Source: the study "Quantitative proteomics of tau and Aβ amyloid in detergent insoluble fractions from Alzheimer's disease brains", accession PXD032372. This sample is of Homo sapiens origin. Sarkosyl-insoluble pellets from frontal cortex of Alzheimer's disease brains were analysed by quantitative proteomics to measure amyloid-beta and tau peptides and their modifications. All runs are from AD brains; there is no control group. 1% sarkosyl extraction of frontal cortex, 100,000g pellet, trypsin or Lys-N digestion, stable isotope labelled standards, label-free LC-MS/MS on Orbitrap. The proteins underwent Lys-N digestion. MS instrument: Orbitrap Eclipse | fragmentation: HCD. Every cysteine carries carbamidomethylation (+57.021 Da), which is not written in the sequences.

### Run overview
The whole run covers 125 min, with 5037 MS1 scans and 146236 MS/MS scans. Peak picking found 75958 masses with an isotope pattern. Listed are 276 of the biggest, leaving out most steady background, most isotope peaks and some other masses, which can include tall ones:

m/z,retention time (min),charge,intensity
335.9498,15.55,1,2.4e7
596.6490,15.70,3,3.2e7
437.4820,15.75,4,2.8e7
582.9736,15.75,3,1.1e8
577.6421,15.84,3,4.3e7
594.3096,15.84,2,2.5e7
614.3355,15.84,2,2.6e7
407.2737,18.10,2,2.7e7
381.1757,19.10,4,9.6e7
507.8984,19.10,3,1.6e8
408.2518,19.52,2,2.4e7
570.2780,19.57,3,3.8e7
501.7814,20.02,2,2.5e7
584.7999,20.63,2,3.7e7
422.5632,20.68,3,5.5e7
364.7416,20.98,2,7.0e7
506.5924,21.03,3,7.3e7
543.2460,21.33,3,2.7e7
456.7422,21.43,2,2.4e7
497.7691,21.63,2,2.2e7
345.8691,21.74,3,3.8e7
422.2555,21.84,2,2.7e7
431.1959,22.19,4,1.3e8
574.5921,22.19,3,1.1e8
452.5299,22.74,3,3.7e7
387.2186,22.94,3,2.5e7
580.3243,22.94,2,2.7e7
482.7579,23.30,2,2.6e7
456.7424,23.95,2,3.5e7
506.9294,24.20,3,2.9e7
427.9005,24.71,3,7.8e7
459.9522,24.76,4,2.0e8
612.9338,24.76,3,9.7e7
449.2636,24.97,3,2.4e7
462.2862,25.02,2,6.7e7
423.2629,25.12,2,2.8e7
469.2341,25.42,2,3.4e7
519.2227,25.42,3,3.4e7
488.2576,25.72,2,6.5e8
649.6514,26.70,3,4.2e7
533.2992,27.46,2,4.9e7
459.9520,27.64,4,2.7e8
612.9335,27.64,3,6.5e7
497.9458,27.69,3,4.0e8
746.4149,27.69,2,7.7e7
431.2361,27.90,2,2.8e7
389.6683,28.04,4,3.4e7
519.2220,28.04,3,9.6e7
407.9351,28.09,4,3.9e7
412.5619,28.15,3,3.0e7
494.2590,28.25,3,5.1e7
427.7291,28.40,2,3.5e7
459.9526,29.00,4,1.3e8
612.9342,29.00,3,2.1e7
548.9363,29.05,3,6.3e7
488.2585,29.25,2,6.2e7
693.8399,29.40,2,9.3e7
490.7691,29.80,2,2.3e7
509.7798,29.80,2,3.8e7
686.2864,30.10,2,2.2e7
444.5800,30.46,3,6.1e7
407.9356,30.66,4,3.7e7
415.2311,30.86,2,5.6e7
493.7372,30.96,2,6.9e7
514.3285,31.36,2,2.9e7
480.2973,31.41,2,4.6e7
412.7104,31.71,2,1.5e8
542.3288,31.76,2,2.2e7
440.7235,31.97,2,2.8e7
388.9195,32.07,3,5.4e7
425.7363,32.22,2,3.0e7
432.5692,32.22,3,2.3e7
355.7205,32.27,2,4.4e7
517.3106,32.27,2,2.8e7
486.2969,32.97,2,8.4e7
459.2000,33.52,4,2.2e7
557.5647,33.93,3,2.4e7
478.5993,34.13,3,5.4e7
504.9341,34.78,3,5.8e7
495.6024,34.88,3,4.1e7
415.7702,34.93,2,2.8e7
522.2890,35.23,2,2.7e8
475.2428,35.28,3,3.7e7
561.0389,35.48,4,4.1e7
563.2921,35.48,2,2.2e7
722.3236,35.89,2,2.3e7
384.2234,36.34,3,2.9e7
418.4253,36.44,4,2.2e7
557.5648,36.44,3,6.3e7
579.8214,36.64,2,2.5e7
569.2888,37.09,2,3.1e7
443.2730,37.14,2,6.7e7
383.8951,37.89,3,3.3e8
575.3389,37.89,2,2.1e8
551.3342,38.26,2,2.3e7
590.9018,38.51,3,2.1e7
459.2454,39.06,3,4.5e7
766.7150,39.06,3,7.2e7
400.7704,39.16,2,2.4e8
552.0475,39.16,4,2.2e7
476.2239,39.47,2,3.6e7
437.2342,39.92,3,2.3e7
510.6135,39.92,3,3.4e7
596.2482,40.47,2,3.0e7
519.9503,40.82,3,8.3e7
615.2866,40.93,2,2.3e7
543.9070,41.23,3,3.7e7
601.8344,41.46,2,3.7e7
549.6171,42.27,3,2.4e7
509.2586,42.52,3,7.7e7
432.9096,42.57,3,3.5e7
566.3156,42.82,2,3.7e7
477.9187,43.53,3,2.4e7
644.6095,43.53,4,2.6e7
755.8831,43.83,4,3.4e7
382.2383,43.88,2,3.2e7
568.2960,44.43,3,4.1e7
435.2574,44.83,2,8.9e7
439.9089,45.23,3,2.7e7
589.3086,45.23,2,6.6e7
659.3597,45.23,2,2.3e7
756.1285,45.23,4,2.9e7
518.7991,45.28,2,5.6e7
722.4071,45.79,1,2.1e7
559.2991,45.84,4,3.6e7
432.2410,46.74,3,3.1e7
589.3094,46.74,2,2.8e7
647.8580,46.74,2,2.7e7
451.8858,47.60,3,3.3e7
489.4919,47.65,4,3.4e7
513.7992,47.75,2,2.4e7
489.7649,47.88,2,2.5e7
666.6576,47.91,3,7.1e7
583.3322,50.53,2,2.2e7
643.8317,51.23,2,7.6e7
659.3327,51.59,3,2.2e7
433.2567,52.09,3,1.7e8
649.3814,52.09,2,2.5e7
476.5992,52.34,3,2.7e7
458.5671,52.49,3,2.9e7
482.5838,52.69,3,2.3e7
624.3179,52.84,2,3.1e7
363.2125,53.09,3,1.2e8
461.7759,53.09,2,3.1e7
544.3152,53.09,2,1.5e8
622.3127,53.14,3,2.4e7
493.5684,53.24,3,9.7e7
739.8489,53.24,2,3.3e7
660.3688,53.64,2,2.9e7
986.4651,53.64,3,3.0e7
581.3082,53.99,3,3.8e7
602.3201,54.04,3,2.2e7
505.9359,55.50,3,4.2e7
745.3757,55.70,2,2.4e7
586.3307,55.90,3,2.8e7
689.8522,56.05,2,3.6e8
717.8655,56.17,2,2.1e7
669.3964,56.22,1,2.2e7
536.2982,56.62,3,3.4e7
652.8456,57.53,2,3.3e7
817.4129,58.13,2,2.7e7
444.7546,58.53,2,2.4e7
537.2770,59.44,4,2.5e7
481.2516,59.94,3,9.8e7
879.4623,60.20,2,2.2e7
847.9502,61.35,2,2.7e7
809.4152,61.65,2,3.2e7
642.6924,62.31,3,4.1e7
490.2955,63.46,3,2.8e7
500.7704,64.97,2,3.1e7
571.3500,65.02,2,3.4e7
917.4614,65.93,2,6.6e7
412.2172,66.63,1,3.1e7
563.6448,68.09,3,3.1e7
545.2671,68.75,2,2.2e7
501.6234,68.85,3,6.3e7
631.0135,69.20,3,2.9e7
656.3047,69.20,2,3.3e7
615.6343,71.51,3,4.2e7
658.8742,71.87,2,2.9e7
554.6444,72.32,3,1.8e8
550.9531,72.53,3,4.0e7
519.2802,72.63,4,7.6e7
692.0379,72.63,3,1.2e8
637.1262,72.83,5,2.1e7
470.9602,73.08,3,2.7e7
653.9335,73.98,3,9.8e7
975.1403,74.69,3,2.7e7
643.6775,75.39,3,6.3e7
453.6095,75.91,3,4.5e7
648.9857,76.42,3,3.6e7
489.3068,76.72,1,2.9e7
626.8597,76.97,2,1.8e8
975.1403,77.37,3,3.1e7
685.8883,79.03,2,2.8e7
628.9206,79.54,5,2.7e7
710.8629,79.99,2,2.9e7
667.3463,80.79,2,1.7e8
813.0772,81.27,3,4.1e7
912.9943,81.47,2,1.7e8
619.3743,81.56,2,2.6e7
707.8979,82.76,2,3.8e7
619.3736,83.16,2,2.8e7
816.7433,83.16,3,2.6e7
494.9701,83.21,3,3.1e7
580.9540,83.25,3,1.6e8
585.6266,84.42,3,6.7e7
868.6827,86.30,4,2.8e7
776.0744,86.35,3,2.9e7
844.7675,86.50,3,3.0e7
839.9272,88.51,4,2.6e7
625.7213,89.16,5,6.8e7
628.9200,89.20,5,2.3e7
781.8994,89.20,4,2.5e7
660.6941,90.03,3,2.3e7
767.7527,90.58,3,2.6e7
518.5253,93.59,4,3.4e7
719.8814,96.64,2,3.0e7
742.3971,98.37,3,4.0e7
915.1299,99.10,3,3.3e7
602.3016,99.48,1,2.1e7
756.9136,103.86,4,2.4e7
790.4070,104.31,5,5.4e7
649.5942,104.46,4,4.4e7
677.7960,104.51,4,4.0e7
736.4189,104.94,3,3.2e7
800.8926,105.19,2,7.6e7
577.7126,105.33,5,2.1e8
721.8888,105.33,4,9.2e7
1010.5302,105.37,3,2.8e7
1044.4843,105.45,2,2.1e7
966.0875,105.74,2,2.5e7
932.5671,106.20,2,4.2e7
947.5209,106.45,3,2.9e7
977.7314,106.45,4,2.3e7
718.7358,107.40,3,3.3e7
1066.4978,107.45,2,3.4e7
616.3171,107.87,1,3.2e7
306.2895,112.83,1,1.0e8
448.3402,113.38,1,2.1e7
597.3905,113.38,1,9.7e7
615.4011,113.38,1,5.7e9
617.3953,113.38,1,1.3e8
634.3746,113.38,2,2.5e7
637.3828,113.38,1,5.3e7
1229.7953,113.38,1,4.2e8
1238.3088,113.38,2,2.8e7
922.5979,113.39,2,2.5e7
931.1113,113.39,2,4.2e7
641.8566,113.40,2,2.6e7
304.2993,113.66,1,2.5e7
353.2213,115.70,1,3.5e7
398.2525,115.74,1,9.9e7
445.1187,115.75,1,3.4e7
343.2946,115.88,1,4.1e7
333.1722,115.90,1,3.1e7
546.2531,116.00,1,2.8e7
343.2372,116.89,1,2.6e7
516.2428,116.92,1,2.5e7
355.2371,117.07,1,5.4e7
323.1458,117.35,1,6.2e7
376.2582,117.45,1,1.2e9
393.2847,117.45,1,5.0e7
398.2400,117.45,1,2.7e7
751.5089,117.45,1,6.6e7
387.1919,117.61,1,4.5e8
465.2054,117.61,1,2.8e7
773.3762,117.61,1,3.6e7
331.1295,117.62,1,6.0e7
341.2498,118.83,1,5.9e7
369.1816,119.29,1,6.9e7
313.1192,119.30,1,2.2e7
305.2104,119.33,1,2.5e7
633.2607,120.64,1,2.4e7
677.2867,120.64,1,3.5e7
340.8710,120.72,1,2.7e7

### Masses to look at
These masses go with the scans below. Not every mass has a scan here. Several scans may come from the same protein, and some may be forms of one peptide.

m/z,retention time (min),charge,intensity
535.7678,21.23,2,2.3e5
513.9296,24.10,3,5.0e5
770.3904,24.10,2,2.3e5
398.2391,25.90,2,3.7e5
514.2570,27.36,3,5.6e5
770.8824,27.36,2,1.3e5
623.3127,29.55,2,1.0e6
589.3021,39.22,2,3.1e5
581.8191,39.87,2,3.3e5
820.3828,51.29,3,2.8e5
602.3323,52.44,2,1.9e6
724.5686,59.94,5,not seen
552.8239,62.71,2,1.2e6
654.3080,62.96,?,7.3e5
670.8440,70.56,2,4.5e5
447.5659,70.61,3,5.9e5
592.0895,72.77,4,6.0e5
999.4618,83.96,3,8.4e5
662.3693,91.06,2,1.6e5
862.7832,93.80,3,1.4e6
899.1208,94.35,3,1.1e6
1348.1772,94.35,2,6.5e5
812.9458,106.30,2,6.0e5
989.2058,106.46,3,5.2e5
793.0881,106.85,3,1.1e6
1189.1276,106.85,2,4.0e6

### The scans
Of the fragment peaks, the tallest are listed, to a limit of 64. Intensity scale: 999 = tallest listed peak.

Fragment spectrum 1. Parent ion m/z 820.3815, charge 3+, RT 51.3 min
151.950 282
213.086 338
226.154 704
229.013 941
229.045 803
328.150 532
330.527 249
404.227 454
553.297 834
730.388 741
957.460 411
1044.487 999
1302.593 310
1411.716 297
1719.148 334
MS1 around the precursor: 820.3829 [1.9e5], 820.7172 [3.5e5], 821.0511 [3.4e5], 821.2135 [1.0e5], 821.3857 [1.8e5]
Proposed peptide: KFQPASAPAEDCISSSTEPKPDP
Reliability: 0.90
Other contenders: none close
Assignments:
328.15 y3
553.30 y5
957.46 y9
1044.49 y10
404.23 b3
730.39 b7
1302.59 b12
213.09 y2-H2O
226.15 int PK

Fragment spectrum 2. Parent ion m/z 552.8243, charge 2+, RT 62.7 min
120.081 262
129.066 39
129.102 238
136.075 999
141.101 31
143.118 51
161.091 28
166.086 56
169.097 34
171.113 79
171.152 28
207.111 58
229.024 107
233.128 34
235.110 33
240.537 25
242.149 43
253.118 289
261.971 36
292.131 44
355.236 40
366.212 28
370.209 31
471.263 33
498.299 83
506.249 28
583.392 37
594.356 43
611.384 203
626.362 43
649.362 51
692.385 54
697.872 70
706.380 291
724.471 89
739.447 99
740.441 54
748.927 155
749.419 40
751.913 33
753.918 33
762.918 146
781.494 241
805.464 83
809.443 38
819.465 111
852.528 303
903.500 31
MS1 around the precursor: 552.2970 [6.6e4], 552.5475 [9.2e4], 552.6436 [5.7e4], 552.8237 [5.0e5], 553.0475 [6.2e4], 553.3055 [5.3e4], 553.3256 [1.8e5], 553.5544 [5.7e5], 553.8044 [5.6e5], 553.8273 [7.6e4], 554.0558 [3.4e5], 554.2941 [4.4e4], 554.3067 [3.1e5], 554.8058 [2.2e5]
Proposed peptide: KQQLLIGAYA
Reliability: 0.99
Other contenders: none close
Assignments:
253.12 y2
498.30 b4
611.38 b5
724.47 b6
781.49 b7
852.53 b8
594.36 b5-NH3
583.39 a5
129.07 int GA
143.12 int IG-CO
171.11 int IG
242.15 int QL
355.24 int QLL
370.21 int QQL
136.08 Imm-Y

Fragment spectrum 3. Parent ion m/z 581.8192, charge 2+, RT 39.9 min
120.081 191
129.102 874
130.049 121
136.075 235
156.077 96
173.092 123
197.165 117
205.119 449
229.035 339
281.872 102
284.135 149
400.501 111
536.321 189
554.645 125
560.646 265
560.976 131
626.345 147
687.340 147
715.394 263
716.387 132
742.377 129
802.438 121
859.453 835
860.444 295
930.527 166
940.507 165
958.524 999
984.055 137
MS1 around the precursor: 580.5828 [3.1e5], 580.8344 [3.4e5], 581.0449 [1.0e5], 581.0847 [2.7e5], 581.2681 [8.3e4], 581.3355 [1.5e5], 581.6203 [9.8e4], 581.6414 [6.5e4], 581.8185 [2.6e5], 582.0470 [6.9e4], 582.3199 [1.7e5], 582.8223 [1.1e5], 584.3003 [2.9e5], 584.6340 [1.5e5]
Proposed peptide: KTTGEVVSGVVS
Reliability: 0.90
Other contenders: none close
Assignments:
205.12 y2
715.39 b7
802.44 b8
859.45 b9
958.52 b10
940.51 b10-H2O
930.53 a10

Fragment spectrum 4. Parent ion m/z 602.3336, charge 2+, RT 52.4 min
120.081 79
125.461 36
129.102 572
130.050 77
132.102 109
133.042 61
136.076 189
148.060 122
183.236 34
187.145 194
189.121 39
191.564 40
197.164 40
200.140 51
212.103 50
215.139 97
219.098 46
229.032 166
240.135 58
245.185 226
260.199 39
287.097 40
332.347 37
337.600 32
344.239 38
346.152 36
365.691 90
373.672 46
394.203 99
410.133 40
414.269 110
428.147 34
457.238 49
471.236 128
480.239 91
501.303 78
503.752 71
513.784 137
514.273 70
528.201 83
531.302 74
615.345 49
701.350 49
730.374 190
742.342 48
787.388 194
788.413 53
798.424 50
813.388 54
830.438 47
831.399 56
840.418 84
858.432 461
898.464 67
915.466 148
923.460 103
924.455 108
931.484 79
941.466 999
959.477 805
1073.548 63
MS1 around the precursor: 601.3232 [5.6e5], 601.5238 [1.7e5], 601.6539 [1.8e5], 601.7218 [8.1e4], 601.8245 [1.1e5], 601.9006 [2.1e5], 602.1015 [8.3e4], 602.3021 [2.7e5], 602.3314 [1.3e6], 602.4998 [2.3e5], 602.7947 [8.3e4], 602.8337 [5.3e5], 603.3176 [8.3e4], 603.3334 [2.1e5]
Proposed peptide: KATISNDGATIL
Reliability: 0.99
Other contenders: none close
Assignments:
132.10 y1
245.19 y2
200.14 b2
414.27 b4
501.30 b5
615.35 b6
730.37 b7
365.69 b7 2+
787.39 b8
394.20 b8 2+
858.43 b9
959.48 b10
480.24 b10 2+
840.42 b9-H2O
941.47 b10-H2O
471.24 b10-H2O 2+
830.44 a9
931.48 a10
187.15 int TI-CO
215.14 int TI
287.10 int NDG

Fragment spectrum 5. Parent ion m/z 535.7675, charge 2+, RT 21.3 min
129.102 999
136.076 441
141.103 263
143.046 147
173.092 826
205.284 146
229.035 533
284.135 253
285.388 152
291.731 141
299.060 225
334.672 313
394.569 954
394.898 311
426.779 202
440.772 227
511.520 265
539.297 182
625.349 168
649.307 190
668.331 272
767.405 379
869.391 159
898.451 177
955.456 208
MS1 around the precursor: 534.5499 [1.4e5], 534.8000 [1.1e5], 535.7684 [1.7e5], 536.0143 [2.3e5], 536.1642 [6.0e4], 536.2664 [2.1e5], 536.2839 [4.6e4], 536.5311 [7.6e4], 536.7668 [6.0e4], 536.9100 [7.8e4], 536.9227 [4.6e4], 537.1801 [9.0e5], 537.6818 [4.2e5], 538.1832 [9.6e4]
Proposed peptide: KATTHEVMGP
Reliability: 0.99
Other contenders: none close
Assignments:
173.09 y2
539.30 b5
668.33 b6
334.67 b6 2+
767.41 b7
898.45 b8
955.46 b9

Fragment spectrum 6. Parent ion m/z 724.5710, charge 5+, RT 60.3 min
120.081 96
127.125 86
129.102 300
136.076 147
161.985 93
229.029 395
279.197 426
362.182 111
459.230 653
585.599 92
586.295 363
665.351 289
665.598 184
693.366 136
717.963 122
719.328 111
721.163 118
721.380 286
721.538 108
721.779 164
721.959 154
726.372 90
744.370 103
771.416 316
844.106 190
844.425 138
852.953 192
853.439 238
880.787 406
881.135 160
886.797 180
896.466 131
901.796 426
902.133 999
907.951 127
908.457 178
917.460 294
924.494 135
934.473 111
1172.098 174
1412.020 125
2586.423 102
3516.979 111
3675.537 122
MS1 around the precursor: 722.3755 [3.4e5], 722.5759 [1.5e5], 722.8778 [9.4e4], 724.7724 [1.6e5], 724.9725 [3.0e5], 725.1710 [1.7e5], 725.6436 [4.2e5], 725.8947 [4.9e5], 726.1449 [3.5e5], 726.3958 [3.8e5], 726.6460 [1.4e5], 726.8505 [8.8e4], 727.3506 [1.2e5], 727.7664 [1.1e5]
Proposed peptide: unassigned

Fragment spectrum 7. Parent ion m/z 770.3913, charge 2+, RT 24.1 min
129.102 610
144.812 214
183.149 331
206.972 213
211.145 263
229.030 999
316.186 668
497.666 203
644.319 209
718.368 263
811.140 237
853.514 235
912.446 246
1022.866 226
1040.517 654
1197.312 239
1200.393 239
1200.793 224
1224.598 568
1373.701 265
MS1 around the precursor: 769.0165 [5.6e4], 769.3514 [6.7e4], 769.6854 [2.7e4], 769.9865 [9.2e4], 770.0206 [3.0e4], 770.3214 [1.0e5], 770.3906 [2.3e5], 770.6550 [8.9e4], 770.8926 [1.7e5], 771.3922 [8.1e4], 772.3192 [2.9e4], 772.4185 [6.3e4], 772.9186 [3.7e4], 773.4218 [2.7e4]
Proposed peptide: KKPGNNEGSGAPSPLS
Reliability: 0.60
Other contenders: something else [0.40]
Assignments:
316.19 y3
912.45 b9
1040.52 b11
1224.60 b13

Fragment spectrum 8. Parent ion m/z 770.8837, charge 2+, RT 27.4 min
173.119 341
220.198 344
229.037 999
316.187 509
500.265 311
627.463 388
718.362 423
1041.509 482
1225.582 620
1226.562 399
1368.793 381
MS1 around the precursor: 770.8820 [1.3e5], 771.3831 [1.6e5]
Proposed peptide: KKPGN[+0.9840]NEGSGAPSPLS
Reliability: 0.30
Other contenders: KKPGNN[+0.9840]EGSGAPSPLS [0.25]; something else [0.45]
Assignments, taking the likeliest candidate:
316.19 y3
1225.58 b13
718.36 b15 2+

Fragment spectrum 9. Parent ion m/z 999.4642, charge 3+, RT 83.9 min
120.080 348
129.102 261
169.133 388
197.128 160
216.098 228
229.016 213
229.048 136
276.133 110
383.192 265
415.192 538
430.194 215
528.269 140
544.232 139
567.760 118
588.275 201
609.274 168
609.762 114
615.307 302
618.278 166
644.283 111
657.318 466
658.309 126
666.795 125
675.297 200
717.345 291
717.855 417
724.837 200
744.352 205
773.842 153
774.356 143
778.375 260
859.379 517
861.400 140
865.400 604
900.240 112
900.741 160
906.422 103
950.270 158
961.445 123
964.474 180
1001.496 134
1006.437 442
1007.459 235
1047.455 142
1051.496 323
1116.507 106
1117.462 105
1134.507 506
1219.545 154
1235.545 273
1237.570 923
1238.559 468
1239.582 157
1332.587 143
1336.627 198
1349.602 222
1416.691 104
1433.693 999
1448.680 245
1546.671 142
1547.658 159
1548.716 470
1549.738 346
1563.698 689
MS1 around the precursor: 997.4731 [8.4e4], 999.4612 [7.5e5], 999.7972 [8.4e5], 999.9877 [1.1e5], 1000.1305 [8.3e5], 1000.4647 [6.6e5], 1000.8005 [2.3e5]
Proposed peptide: KGRLDM[+15.9949]DEMELVDLGDGRDKDCNLSV
Reliability: 0.55
Other contenders: something else [0.45]
Assignments:
1448.68 y13
724.84 y13 2+
1563.70 y14
961.45 b8
1433.69 b12
717.35 b12 2+
1548.72 b13
1546.67 y14-NH3
773.84 y14-NH3 2+

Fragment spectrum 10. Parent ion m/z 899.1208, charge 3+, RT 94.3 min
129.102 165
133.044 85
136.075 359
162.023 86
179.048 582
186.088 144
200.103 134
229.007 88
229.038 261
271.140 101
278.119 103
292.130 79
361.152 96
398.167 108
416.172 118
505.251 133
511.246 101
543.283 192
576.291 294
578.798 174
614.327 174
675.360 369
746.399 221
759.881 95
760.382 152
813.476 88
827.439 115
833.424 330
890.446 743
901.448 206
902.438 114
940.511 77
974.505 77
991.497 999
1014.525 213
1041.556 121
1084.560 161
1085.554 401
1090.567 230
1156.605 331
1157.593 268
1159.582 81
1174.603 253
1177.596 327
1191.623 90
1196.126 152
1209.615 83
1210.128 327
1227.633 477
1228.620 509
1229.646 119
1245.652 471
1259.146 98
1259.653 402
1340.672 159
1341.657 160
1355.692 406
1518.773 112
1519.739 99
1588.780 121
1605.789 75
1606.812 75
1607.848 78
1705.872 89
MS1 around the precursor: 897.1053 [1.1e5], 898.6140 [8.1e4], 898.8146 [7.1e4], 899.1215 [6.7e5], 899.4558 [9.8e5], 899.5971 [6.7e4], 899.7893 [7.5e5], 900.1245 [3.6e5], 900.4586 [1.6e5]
Proposed peptide: [+42.0106]-SGQTLTDRIAAAQYSVTGSAVARAVC
Reliability: 0.99
Other contenders: none close
Assignments:
179.05 y1
278.12 y2
505.25 y4
576.29 y5
675.36 y6
746.40 y7
833.42 y8
890.45 y9
991.50 y10
1090.57 y11
1177.60 y12
1340.67 y13
416.17 b4
901.45 b8
1014.53 b9
1085.55 b10
543.28 b10 2+
1156.61 b11
578.80 b11 2+
1227.63 b12
614.33 b12 2+
1355.69 b13
1518.77 b14
759.88 b14 2+
1605.79 b15
1209.62 b24 2+
1259.15 b25 2+
1159.58 y12-H2O
398.17 b4-H2O
511.25 b5-H2O
1588.78 b15-NH3
186.09 int GQ
200.10 int AQ
271.14 int AAQ
292.13 int QY
133.04 Imm-C(cam)
136.08 Imm-Y
760.38 b14 2+ isotope

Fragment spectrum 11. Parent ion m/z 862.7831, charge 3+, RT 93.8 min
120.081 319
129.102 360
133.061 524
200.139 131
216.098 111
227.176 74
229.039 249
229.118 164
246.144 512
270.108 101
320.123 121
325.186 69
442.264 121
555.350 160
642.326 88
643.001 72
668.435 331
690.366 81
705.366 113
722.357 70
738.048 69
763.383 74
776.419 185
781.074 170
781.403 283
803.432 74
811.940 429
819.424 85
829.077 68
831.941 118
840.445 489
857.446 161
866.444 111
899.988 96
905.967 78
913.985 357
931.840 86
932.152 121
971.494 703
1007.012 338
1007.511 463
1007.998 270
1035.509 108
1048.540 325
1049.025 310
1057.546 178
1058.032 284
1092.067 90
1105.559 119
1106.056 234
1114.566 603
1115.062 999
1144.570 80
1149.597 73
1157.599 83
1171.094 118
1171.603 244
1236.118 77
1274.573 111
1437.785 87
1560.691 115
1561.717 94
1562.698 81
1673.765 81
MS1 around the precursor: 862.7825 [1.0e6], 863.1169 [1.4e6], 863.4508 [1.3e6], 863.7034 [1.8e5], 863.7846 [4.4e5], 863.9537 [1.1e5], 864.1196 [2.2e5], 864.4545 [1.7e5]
Proposed peptide: KALEIIPRQLCDNAGFDATNILN
Reliability: 0.99
Other contenders: none close
Assignments:
133.06 y1
246.14 y2
1035.51 y10
200.14 b2
442.26 b4
555.35 b5
668.44 b6
1437.79 b12
776.42 b13 2+
811.94 b14 2+
840.45 b15 2+
913.99 b16 2+
971.49 b17 2+
1007.01 b18 2+
1057.55 b19 2+
1114.57 b20 2+
1171.09 b21 2+
229.12 y2-NH3
831.94 b15-NH3 2+
1048.54 b19-H2O 2+
1049.03 b19-NH3 2+
1105.56 b20-H2O 2+
1106.06 b20-NH3 2+
216.10 int TN
227.18 int II
320.12 int GFD
120.08 Imm-F
1007.51 b18 2+ isotope
1115.06 b20 2+ isotope
1171.60 b21 2+ isotope

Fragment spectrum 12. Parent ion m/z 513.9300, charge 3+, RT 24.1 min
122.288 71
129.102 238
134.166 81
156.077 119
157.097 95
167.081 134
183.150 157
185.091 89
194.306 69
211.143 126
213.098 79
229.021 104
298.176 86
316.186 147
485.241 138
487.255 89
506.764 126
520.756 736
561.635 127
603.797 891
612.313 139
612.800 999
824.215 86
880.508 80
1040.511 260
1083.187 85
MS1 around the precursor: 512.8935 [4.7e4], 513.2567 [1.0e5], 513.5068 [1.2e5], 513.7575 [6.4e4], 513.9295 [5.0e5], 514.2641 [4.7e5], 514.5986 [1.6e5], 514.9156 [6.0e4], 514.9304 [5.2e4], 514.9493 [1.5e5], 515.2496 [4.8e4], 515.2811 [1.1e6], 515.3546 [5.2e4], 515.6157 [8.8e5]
Proposed peptide: KKPGNNEGSGAPSPLS
Reliability: 0.90
Other contenders: none close
Assignments:
316.19 y3
129.10 b2 2+
485.24 b10 2+
1040.51 b11
520.76 b11 2+
612.80 b13 2+
298.18 y3-H2O
603.80 b13-H2O 2+
157.10 int PS-CO
167.08 int PS-H2O
183.15 int PL-CO
185.09 int PS
211.14 int PL

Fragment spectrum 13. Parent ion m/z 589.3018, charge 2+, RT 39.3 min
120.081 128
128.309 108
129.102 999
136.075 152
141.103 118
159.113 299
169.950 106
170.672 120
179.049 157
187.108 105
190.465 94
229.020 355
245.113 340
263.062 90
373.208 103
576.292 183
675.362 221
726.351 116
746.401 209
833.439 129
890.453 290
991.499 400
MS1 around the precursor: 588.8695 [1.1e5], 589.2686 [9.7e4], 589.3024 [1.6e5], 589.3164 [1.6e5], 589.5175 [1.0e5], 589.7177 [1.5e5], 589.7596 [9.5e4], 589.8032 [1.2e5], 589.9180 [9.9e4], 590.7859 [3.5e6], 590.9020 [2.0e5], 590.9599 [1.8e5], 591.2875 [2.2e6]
Against scan 10, the neutral mass is about 1517.75 Da lighter. The peaks in common include scan 10's y1, y5, y6, y7, y8, y9 and y10.
Proposed peptide: SVTGSAVARAVC
Reliability: 0.99
Other contenders: none close
Assignments:
179.05 y1
576.29 y5
675.36 y6
746.40 y7
833.44 y8
890.45 y9
991.50 y10
187.11 b2
159.11 a2

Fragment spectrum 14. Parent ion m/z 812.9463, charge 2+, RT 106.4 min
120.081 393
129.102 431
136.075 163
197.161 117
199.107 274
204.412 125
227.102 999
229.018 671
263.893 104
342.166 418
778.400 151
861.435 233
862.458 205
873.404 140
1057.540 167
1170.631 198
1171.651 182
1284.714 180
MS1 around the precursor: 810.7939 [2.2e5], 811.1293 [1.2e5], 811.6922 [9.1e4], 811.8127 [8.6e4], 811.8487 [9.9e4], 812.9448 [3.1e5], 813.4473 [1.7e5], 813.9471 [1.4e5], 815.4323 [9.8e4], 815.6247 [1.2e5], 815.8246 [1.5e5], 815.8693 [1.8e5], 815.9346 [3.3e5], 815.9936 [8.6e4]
Proposed peptide: KLDDIFEPVLIPEP
Reliability: 0.90
Other contenders: none close
Assignments:
342.17 y3
861.44 b7
1057.54 b9
1170.63 b10
227.10 y2-H2O
120.08 Imm-F

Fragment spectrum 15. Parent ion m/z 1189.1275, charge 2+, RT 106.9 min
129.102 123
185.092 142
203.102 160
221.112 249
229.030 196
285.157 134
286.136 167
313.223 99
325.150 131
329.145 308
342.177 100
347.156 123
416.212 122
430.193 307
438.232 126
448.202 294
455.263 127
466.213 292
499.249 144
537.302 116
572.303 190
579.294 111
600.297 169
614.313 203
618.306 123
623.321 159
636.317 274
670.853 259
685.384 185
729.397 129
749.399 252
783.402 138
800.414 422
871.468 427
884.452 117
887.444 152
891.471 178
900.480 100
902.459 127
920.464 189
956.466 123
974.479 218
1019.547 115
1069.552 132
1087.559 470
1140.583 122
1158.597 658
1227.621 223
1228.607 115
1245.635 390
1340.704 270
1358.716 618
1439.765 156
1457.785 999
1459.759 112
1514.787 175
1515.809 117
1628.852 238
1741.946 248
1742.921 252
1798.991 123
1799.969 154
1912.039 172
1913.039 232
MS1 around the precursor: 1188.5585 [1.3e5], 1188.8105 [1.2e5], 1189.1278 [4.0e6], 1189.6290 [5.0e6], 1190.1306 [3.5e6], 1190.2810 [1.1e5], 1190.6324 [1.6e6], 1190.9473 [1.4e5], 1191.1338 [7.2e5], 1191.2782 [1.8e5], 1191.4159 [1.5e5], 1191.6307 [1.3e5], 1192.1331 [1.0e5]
Proposed peptide: KALGSDLDSSLASLVGNLGISGTTT
Reliability: 0.99
Other contenders: none close
Assignments:
221.11 y2
466.21 y5
579.29 y6
636.32 y7
749.40 y8
920.46 y10
1019.55 y11
313.22 b3
572.30 b6
685.38 b7
800.41 b8
887.44 b9
974.48 b10
1087.56 b11
1158.60 b12
1245.64 b13
623.32 b13 2+
1358.72 b14
1457.79 b15
729.40 b15 2+
1514.79 b16
1628.85 b17
1741.95 b18
871.47 b18 2+
1912.04 b20
203.10 y2-H2O
448.20 y5-H2O
618.31 y7-H2O
902.46 y10-H2O
956.47 b10-H2O
1069.55 b11-H2O
1140.58 b12-H2O
1227.62 b13-H2O
1228.61 b13-NH3
614.31 b13-H2O 2+
1340.70 b14-H2O
670.85 b14-H2O 2+
1439.77 b15-H2O
891.47 b19-NH3 2+
285.16 int GNL
342.18 int GNLG
347.16 int SGTT
1913.04 b20 isotope

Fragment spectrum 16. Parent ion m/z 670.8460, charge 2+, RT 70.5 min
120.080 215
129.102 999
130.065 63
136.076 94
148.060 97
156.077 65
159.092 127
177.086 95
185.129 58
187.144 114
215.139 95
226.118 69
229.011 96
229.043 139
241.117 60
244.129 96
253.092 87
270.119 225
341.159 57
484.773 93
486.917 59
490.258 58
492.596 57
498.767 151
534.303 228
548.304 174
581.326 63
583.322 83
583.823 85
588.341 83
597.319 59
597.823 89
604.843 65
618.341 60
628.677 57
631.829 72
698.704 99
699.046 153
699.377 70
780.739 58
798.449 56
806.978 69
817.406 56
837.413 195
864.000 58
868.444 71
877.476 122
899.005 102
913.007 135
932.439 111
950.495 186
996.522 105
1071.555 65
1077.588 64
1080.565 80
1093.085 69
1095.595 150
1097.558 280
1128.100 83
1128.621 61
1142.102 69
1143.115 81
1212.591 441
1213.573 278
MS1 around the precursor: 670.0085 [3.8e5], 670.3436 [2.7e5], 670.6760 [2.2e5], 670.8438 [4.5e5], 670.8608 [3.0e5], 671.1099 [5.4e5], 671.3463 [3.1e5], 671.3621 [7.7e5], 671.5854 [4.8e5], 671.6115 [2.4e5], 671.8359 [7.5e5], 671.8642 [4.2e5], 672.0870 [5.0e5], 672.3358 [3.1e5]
Proposed peptide: KDFISRFEGLE
Reliability: 0.99
Other contenders: none close
Assignments:
148.06 y1
837.41 y7
950.50 y8
1097.56 y9
1212.59 y10
244.13 b2
597.32 b10 2+
226.12 b2-H2O
120.08 Imm-F

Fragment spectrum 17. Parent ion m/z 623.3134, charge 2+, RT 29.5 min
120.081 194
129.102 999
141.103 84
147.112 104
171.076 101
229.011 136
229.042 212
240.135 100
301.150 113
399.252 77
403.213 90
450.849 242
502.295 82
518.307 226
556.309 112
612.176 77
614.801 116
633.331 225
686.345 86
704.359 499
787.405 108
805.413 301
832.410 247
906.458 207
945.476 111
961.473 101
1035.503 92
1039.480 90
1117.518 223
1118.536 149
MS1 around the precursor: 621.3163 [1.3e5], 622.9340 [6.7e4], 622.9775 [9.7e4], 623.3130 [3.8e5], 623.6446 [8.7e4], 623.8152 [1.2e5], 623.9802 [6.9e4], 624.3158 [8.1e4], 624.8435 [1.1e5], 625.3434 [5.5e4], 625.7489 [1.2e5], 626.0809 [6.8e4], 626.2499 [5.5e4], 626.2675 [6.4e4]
Proposed peptide: KGDLQWNAGEK
Reliability: 0.90
Other contenders: none close
Assignments:
147.11 y1
832.41 y7
945.48 y8
1117.52 y10
301.15 b3
129.10 y1-H2O
614.80 parent-NH3 2+
Further peaks fit a co-eluting peptide: KLGQEFEETTADNRKT [z=3] - y4 518.31, b5 556.31, y5 633.33, y7 805.41, y8 906.46, y9 1035.50

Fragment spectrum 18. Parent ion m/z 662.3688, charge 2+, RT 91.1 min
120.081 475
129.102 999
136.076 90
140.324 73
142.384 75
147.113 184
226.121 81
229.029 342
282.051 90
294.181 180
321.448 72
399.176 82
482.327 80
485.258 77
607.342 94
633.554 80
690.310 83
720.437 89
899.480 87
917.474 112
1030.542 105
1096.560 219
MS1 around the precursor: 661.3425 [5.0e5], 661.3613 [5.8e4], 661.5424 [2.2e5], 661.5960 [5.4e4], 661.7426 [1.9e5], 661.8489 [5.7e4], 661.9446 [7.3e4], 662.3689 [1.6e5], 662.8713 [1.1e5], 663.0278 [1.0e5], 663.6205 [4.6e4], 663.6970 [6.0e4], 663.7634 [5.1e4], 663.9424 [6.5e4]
Proposed peptide: KVNDFLAEIFK
Reliability: 0.99
Other contenders: none close
Assignments:
147.11 y1
294.18 y2
607.34 y5
720.44 y6
1096.56 y9
917.47 b8
1030.54 b9
129.10 y1-H2O
120.08 Imm-F

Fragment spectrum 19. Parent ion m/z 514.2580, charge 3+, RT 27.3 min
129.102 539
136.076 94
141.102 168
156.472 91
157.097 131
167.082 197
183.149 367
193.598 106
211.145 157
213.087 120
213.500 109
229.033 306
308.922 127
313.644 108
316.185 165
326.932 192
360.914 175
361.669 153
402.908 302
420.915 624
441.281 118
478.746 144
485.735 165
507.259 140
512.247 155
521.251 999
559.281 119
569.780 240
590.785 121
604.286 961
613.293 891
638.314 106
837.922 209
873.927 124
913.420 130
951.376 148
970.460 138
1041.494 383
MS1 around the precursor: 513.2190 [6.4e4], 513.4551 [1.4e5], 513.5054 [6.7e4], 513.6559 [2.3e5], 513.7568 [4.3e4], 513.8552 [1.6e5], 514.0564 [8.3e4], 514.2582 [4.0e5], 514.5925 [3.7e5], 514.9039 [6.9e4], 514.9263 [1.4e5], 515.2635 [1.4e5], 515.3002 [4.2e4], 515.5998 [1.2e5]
Proposed peptide: KKPGN[+0.9840]NEGSGAPSPLS
Reliability: 0.45
Other contenders: KKPGNN[+0.9840]EGSGAPSPLS [0.40]; something else [0.15]
Assignments, taking the likeliest candidate:
316.19 y3
129.10 b2 2+
970.46 b10
485.74 b10 2+
1041.49 b11
521.25 b11 2+
569.78 b12 2+
613.29 b13 2+
512.25 b11-H2O 2+
604.29 b13-H2O 2+
183.15 int PL-CO
211.15 int PL

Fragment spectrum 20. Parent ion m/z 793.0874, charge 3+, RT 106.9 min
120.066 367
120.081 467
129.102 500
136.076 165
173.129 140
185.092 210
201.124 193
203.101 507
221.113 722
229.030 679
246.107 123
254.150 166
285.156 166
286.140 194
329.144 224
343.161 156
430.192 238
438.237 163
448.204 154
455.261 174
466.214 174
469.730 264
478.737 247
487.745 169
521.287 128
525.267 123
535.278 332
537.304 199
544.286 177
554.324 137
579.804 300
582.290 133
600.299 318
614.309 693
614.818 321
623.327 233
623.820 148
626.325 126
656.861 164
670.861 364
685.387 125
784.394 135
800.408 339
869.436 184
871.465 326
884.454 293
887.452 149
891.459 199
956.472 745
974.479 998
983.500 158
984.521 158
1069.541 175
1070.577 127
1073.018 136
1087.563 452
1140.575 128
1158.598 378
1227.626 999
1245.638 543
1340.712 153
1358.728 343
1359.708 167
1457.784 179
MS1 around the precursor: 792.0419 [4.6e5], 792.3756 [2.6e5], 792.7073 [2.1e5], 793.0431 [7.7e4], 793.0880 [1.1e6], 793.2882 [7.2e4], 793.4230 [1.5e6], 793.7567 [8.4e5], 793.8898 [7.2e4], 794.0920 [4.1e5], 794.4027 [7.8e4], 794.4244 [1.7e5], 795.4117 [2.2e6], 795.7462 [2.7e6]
Same neutral mass as scan 15, at another charge and at about the same time. Recurring here: scan 15's b12, b13, b13 2+, b14, b15, b18 2+, y2 and y5.
Proposed peptide: KALGSDLDSSLASLVGNLGISGTTT
Reliability: 0.99
Other contenders: none close
Assignments:
120.07 y1
221.11 y2
466.21 y5
685.39 b7
800.41 b8
887.45 b9
974.48 b10
487.75 b10 2+
1087.56 b11
544.29 b11 2+
1158.60 b12
579.80 b12 2+
1245.64 b13
623.33 b13 2+
1358.73 b14
1457.78 b15
871.47 b18 2+
203.10 y2-H2O
448.20 y5-H2O
869.44 b9-H2O
956.47 b10-H2O
478.74 b10-H2O 2+
1069.54 b11-H2O
535.28 b11-H2O 2+
1140.58 b12-H2O
1227.63 b13-H2O
614.31 b13-H2O 2+
1340.71 b14-H2O
670.86 b14-H2O 2+
891.46 b19-NH3 2+
173.13 int SL-CO
201.12 int SL
246.11 int SGT
285.16 int GNL

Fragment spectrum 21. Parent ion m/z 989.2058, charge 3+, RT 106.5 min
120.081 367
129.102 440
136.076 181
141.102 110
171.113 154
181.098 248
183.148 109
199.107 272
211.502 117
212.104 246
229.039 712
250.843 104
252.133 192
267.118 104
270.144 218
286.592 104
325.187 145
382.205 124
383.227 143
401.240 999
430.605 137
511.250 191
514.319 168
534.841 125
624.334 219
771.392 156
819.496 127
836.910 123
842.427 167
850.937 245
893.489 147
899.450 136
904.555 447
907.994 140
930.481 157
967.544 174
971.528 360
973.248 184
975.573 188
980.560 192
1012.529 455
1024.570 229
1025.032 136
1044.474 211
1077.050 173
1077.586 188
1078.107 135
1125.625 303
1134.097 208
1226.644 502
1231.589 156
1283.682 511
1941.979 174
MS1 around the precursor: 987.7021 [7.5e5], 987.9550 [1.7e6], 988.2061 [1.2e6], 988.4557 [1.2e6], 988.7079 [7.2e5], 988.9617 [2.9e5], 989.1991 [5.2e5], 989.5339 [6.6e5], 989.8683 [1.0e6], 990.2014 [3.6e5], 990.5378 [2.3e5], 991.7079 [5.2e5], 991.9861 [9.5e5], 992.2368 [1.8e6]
Proposed peptide: KEGLDEVAGIINDAKFIQPNIGELPTAL
Reliability: 0.90
Other contenders: none close
Assignments:
401.24 y4
514.32 y5
1024.57 y10
771.39 b7
842.43 b8
899.45 b9
1012.53 b10
1125.63 b11
850.94 b16 2+
971.53 b18 2+
1077.05 b20 2+
1226.64 b23 2+
383.23 y4-H2O
252.13 int PTA-H2O
270.14 int PTA
325.19 int PNI
511.25 int PNIGE
624.33 int PNIGEL
120.08 Imm-F

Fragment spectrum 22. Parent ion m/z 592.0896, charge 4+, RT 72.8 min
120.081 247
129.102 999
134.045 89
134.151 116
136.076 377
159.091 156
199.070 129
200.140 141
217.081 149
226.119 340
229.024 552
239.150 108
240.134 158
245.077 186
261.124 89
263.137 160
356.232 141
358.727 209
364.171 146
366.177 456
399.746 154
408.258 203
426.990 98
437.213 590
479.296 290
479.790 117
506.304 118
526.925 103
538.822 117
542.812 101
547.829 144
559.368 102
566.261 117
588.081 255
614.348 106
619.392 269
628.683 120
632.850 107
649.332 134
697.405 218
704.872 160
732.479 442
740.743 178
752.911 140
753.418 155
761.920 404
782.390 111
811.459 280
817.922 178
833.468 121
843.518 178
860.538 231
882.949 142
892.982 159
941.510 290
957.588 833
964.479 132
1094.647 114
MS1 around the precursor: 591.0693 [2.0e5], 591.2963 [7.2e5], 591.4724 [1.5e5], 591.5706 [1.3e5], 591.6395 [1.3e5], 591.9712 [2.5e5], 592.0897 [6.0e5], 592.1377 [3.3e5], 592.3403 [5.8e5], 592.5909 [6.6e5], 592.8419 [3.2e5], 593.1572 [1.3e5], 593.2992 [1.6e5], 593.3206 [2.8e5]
Proposed peptide: KQVKPYVEEGLHPQIIIRAF
Reliability: 0.99
Other contenders: none close
Assignments:
506.30 y4
619.39 y5
732.48 y6
860.54 y7
957.59 y8
479.30 y8 2+
1094.65 y9
547.83 y9 2+
697.41 y12 2+
761.92 y13 2+
811.46 y14 2+
892.98 y15 2+
941.51 y16 2+
356.23 b3
843.52 b7
704.87 b12 2+
753.42 b13 2+
752.91 y13-H2O 2+
239.15 b2-H2O
240.13 b2-NH3
120.08 b2-H2O 2+
226.12 int PQ
261.12 int PY
263.14 int YV
437.21 int EGLH
136.08 Imm-Y

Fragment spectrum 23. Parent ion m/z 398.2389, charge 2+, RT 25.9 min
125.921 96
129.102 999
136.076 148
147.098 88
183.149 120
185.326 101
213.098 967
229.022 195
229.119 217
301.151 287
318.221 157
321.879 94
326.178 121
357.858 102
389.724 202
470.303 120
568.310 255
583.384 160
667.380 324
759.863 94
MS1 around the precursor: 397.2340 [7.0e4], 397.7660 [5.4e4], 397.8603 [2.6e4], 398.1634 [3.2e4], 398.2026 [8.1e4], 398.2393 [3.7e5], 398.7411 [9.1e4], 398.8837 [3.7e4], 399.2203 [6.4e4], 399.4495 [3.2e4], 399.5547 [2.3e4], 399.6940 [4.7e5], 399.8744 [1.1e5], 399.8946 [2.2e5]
Proposed peptide: KVELIHG
Reliability: 0.99
Other contenders: none close
Assignments:
213.10 y2
326.18 y3
568.31 y5
667.38 y6
470.30 b4
583.38 b5
389.72 parent-NH3 2+
229.12 int VE

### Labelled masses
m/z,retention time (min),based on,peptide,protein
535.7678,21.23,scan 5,KATTHEVMGP,SNAP91
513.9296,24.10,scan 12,KKPGNNEGSGAPSPLS,SNAP91
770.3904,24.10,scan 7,KKPGNNEGSGAPSPLS (uncertain),"SNAP91, if the peptide is right"
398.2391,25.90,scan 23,KVELIHG,CKAP5
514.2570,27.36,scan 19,KKPGN[+0.9840]NEGSGAPSPLS (site uncertain),SNAP91
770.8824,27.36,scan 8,KKPGN[+0.9840]NEGSGAPSPLS (only a guess),"SNAP91, if the peptide is right"
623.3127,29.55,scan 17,KGDLQWNAGEK,SNAP91
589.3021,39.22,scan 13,SVTGSAVARAVC,SNAP91
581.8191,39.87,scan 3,KTTGEVVSGVVS,CKAP5
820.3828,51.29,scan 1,KFQPASAPAEDCISSSTEPKPDP,CKAP5
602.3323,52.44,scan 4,KATISNDGATIL,CCT7
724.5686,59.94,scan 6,no label,-
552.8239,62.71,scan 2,KQQLLIGAYA,CCT7
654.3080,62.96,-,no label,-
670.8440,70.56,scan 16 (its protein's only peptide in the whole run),KDFISRFEGLE,GSTM1 (or a close relative) (rests on one peptide)
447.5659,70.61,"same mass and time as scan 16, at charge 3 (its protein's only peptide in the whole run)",KDFISRFEGLE,GSTM1 (or a close relative) (rests on one peptide)
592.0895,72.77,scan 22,KQVKPYVEEGLHPQIIIRAF,CCT7
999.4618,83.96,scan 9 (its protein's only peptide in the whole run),KGRLDM[+15.9949]DEMELVDLGDGRDKDCNLSV (uncertain),"SPATA13, if the peptide is right (rests on one peptide)"
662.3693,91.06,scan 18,KVNDFLAEIFK,CKAP5
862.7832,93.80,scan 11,KALEIIPRQLCDNAGFDATNILN,CCT7
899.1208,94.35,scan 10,[+42.0106]-SGQTLTDRIAAAQYSVTGSAVARAVC,SNAP91
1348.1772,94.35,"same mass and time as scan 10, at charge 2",[+42.0106]-SGQTLTDRIAAAQYSVTGSAVARAVC,SNAP91
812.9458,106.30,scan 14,KLDDIFEPVLIPEP,CKAP5
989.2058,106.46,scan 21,KEGLDEVAGIINDAKFIQPNIGELPTAL,CKAP5
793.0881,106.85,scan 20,KALGSDLDSSLASLVGNLGISGTTT,SNAP91
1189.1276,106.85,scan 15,KALGSDLDSSLASLVGNLGISGTTT,SNAP91

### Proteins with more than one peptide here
- Scans 1, 3, 14, 18, 21 and 23: 6 peptides of Cytoskeleton-associated protein 5 (CKAP5, Q14008). These scans cover residues 84-95, 496-502, 878-905, 1102-1124, 1509-1522 and 1828-1838 of its 2032 residues.
- Scans 2, 4, 11 and 22: 4 peptides of T-complex protein 1 subunit eta (CCT7, Q99832). These scans cover residues 55-66, 106-125 and 430-462 of its 543 residues.
- Scans 5, 10, 12, 13, 15, 17, 19 and 20: 6 peptides of Clathrin coat assembly protein AP180 (SNAP91, O60641). These scans cover residues 2-37, 288-303, 751-775 and 777-787 of its 907 residues. Scans 7 and 8 may belong here too.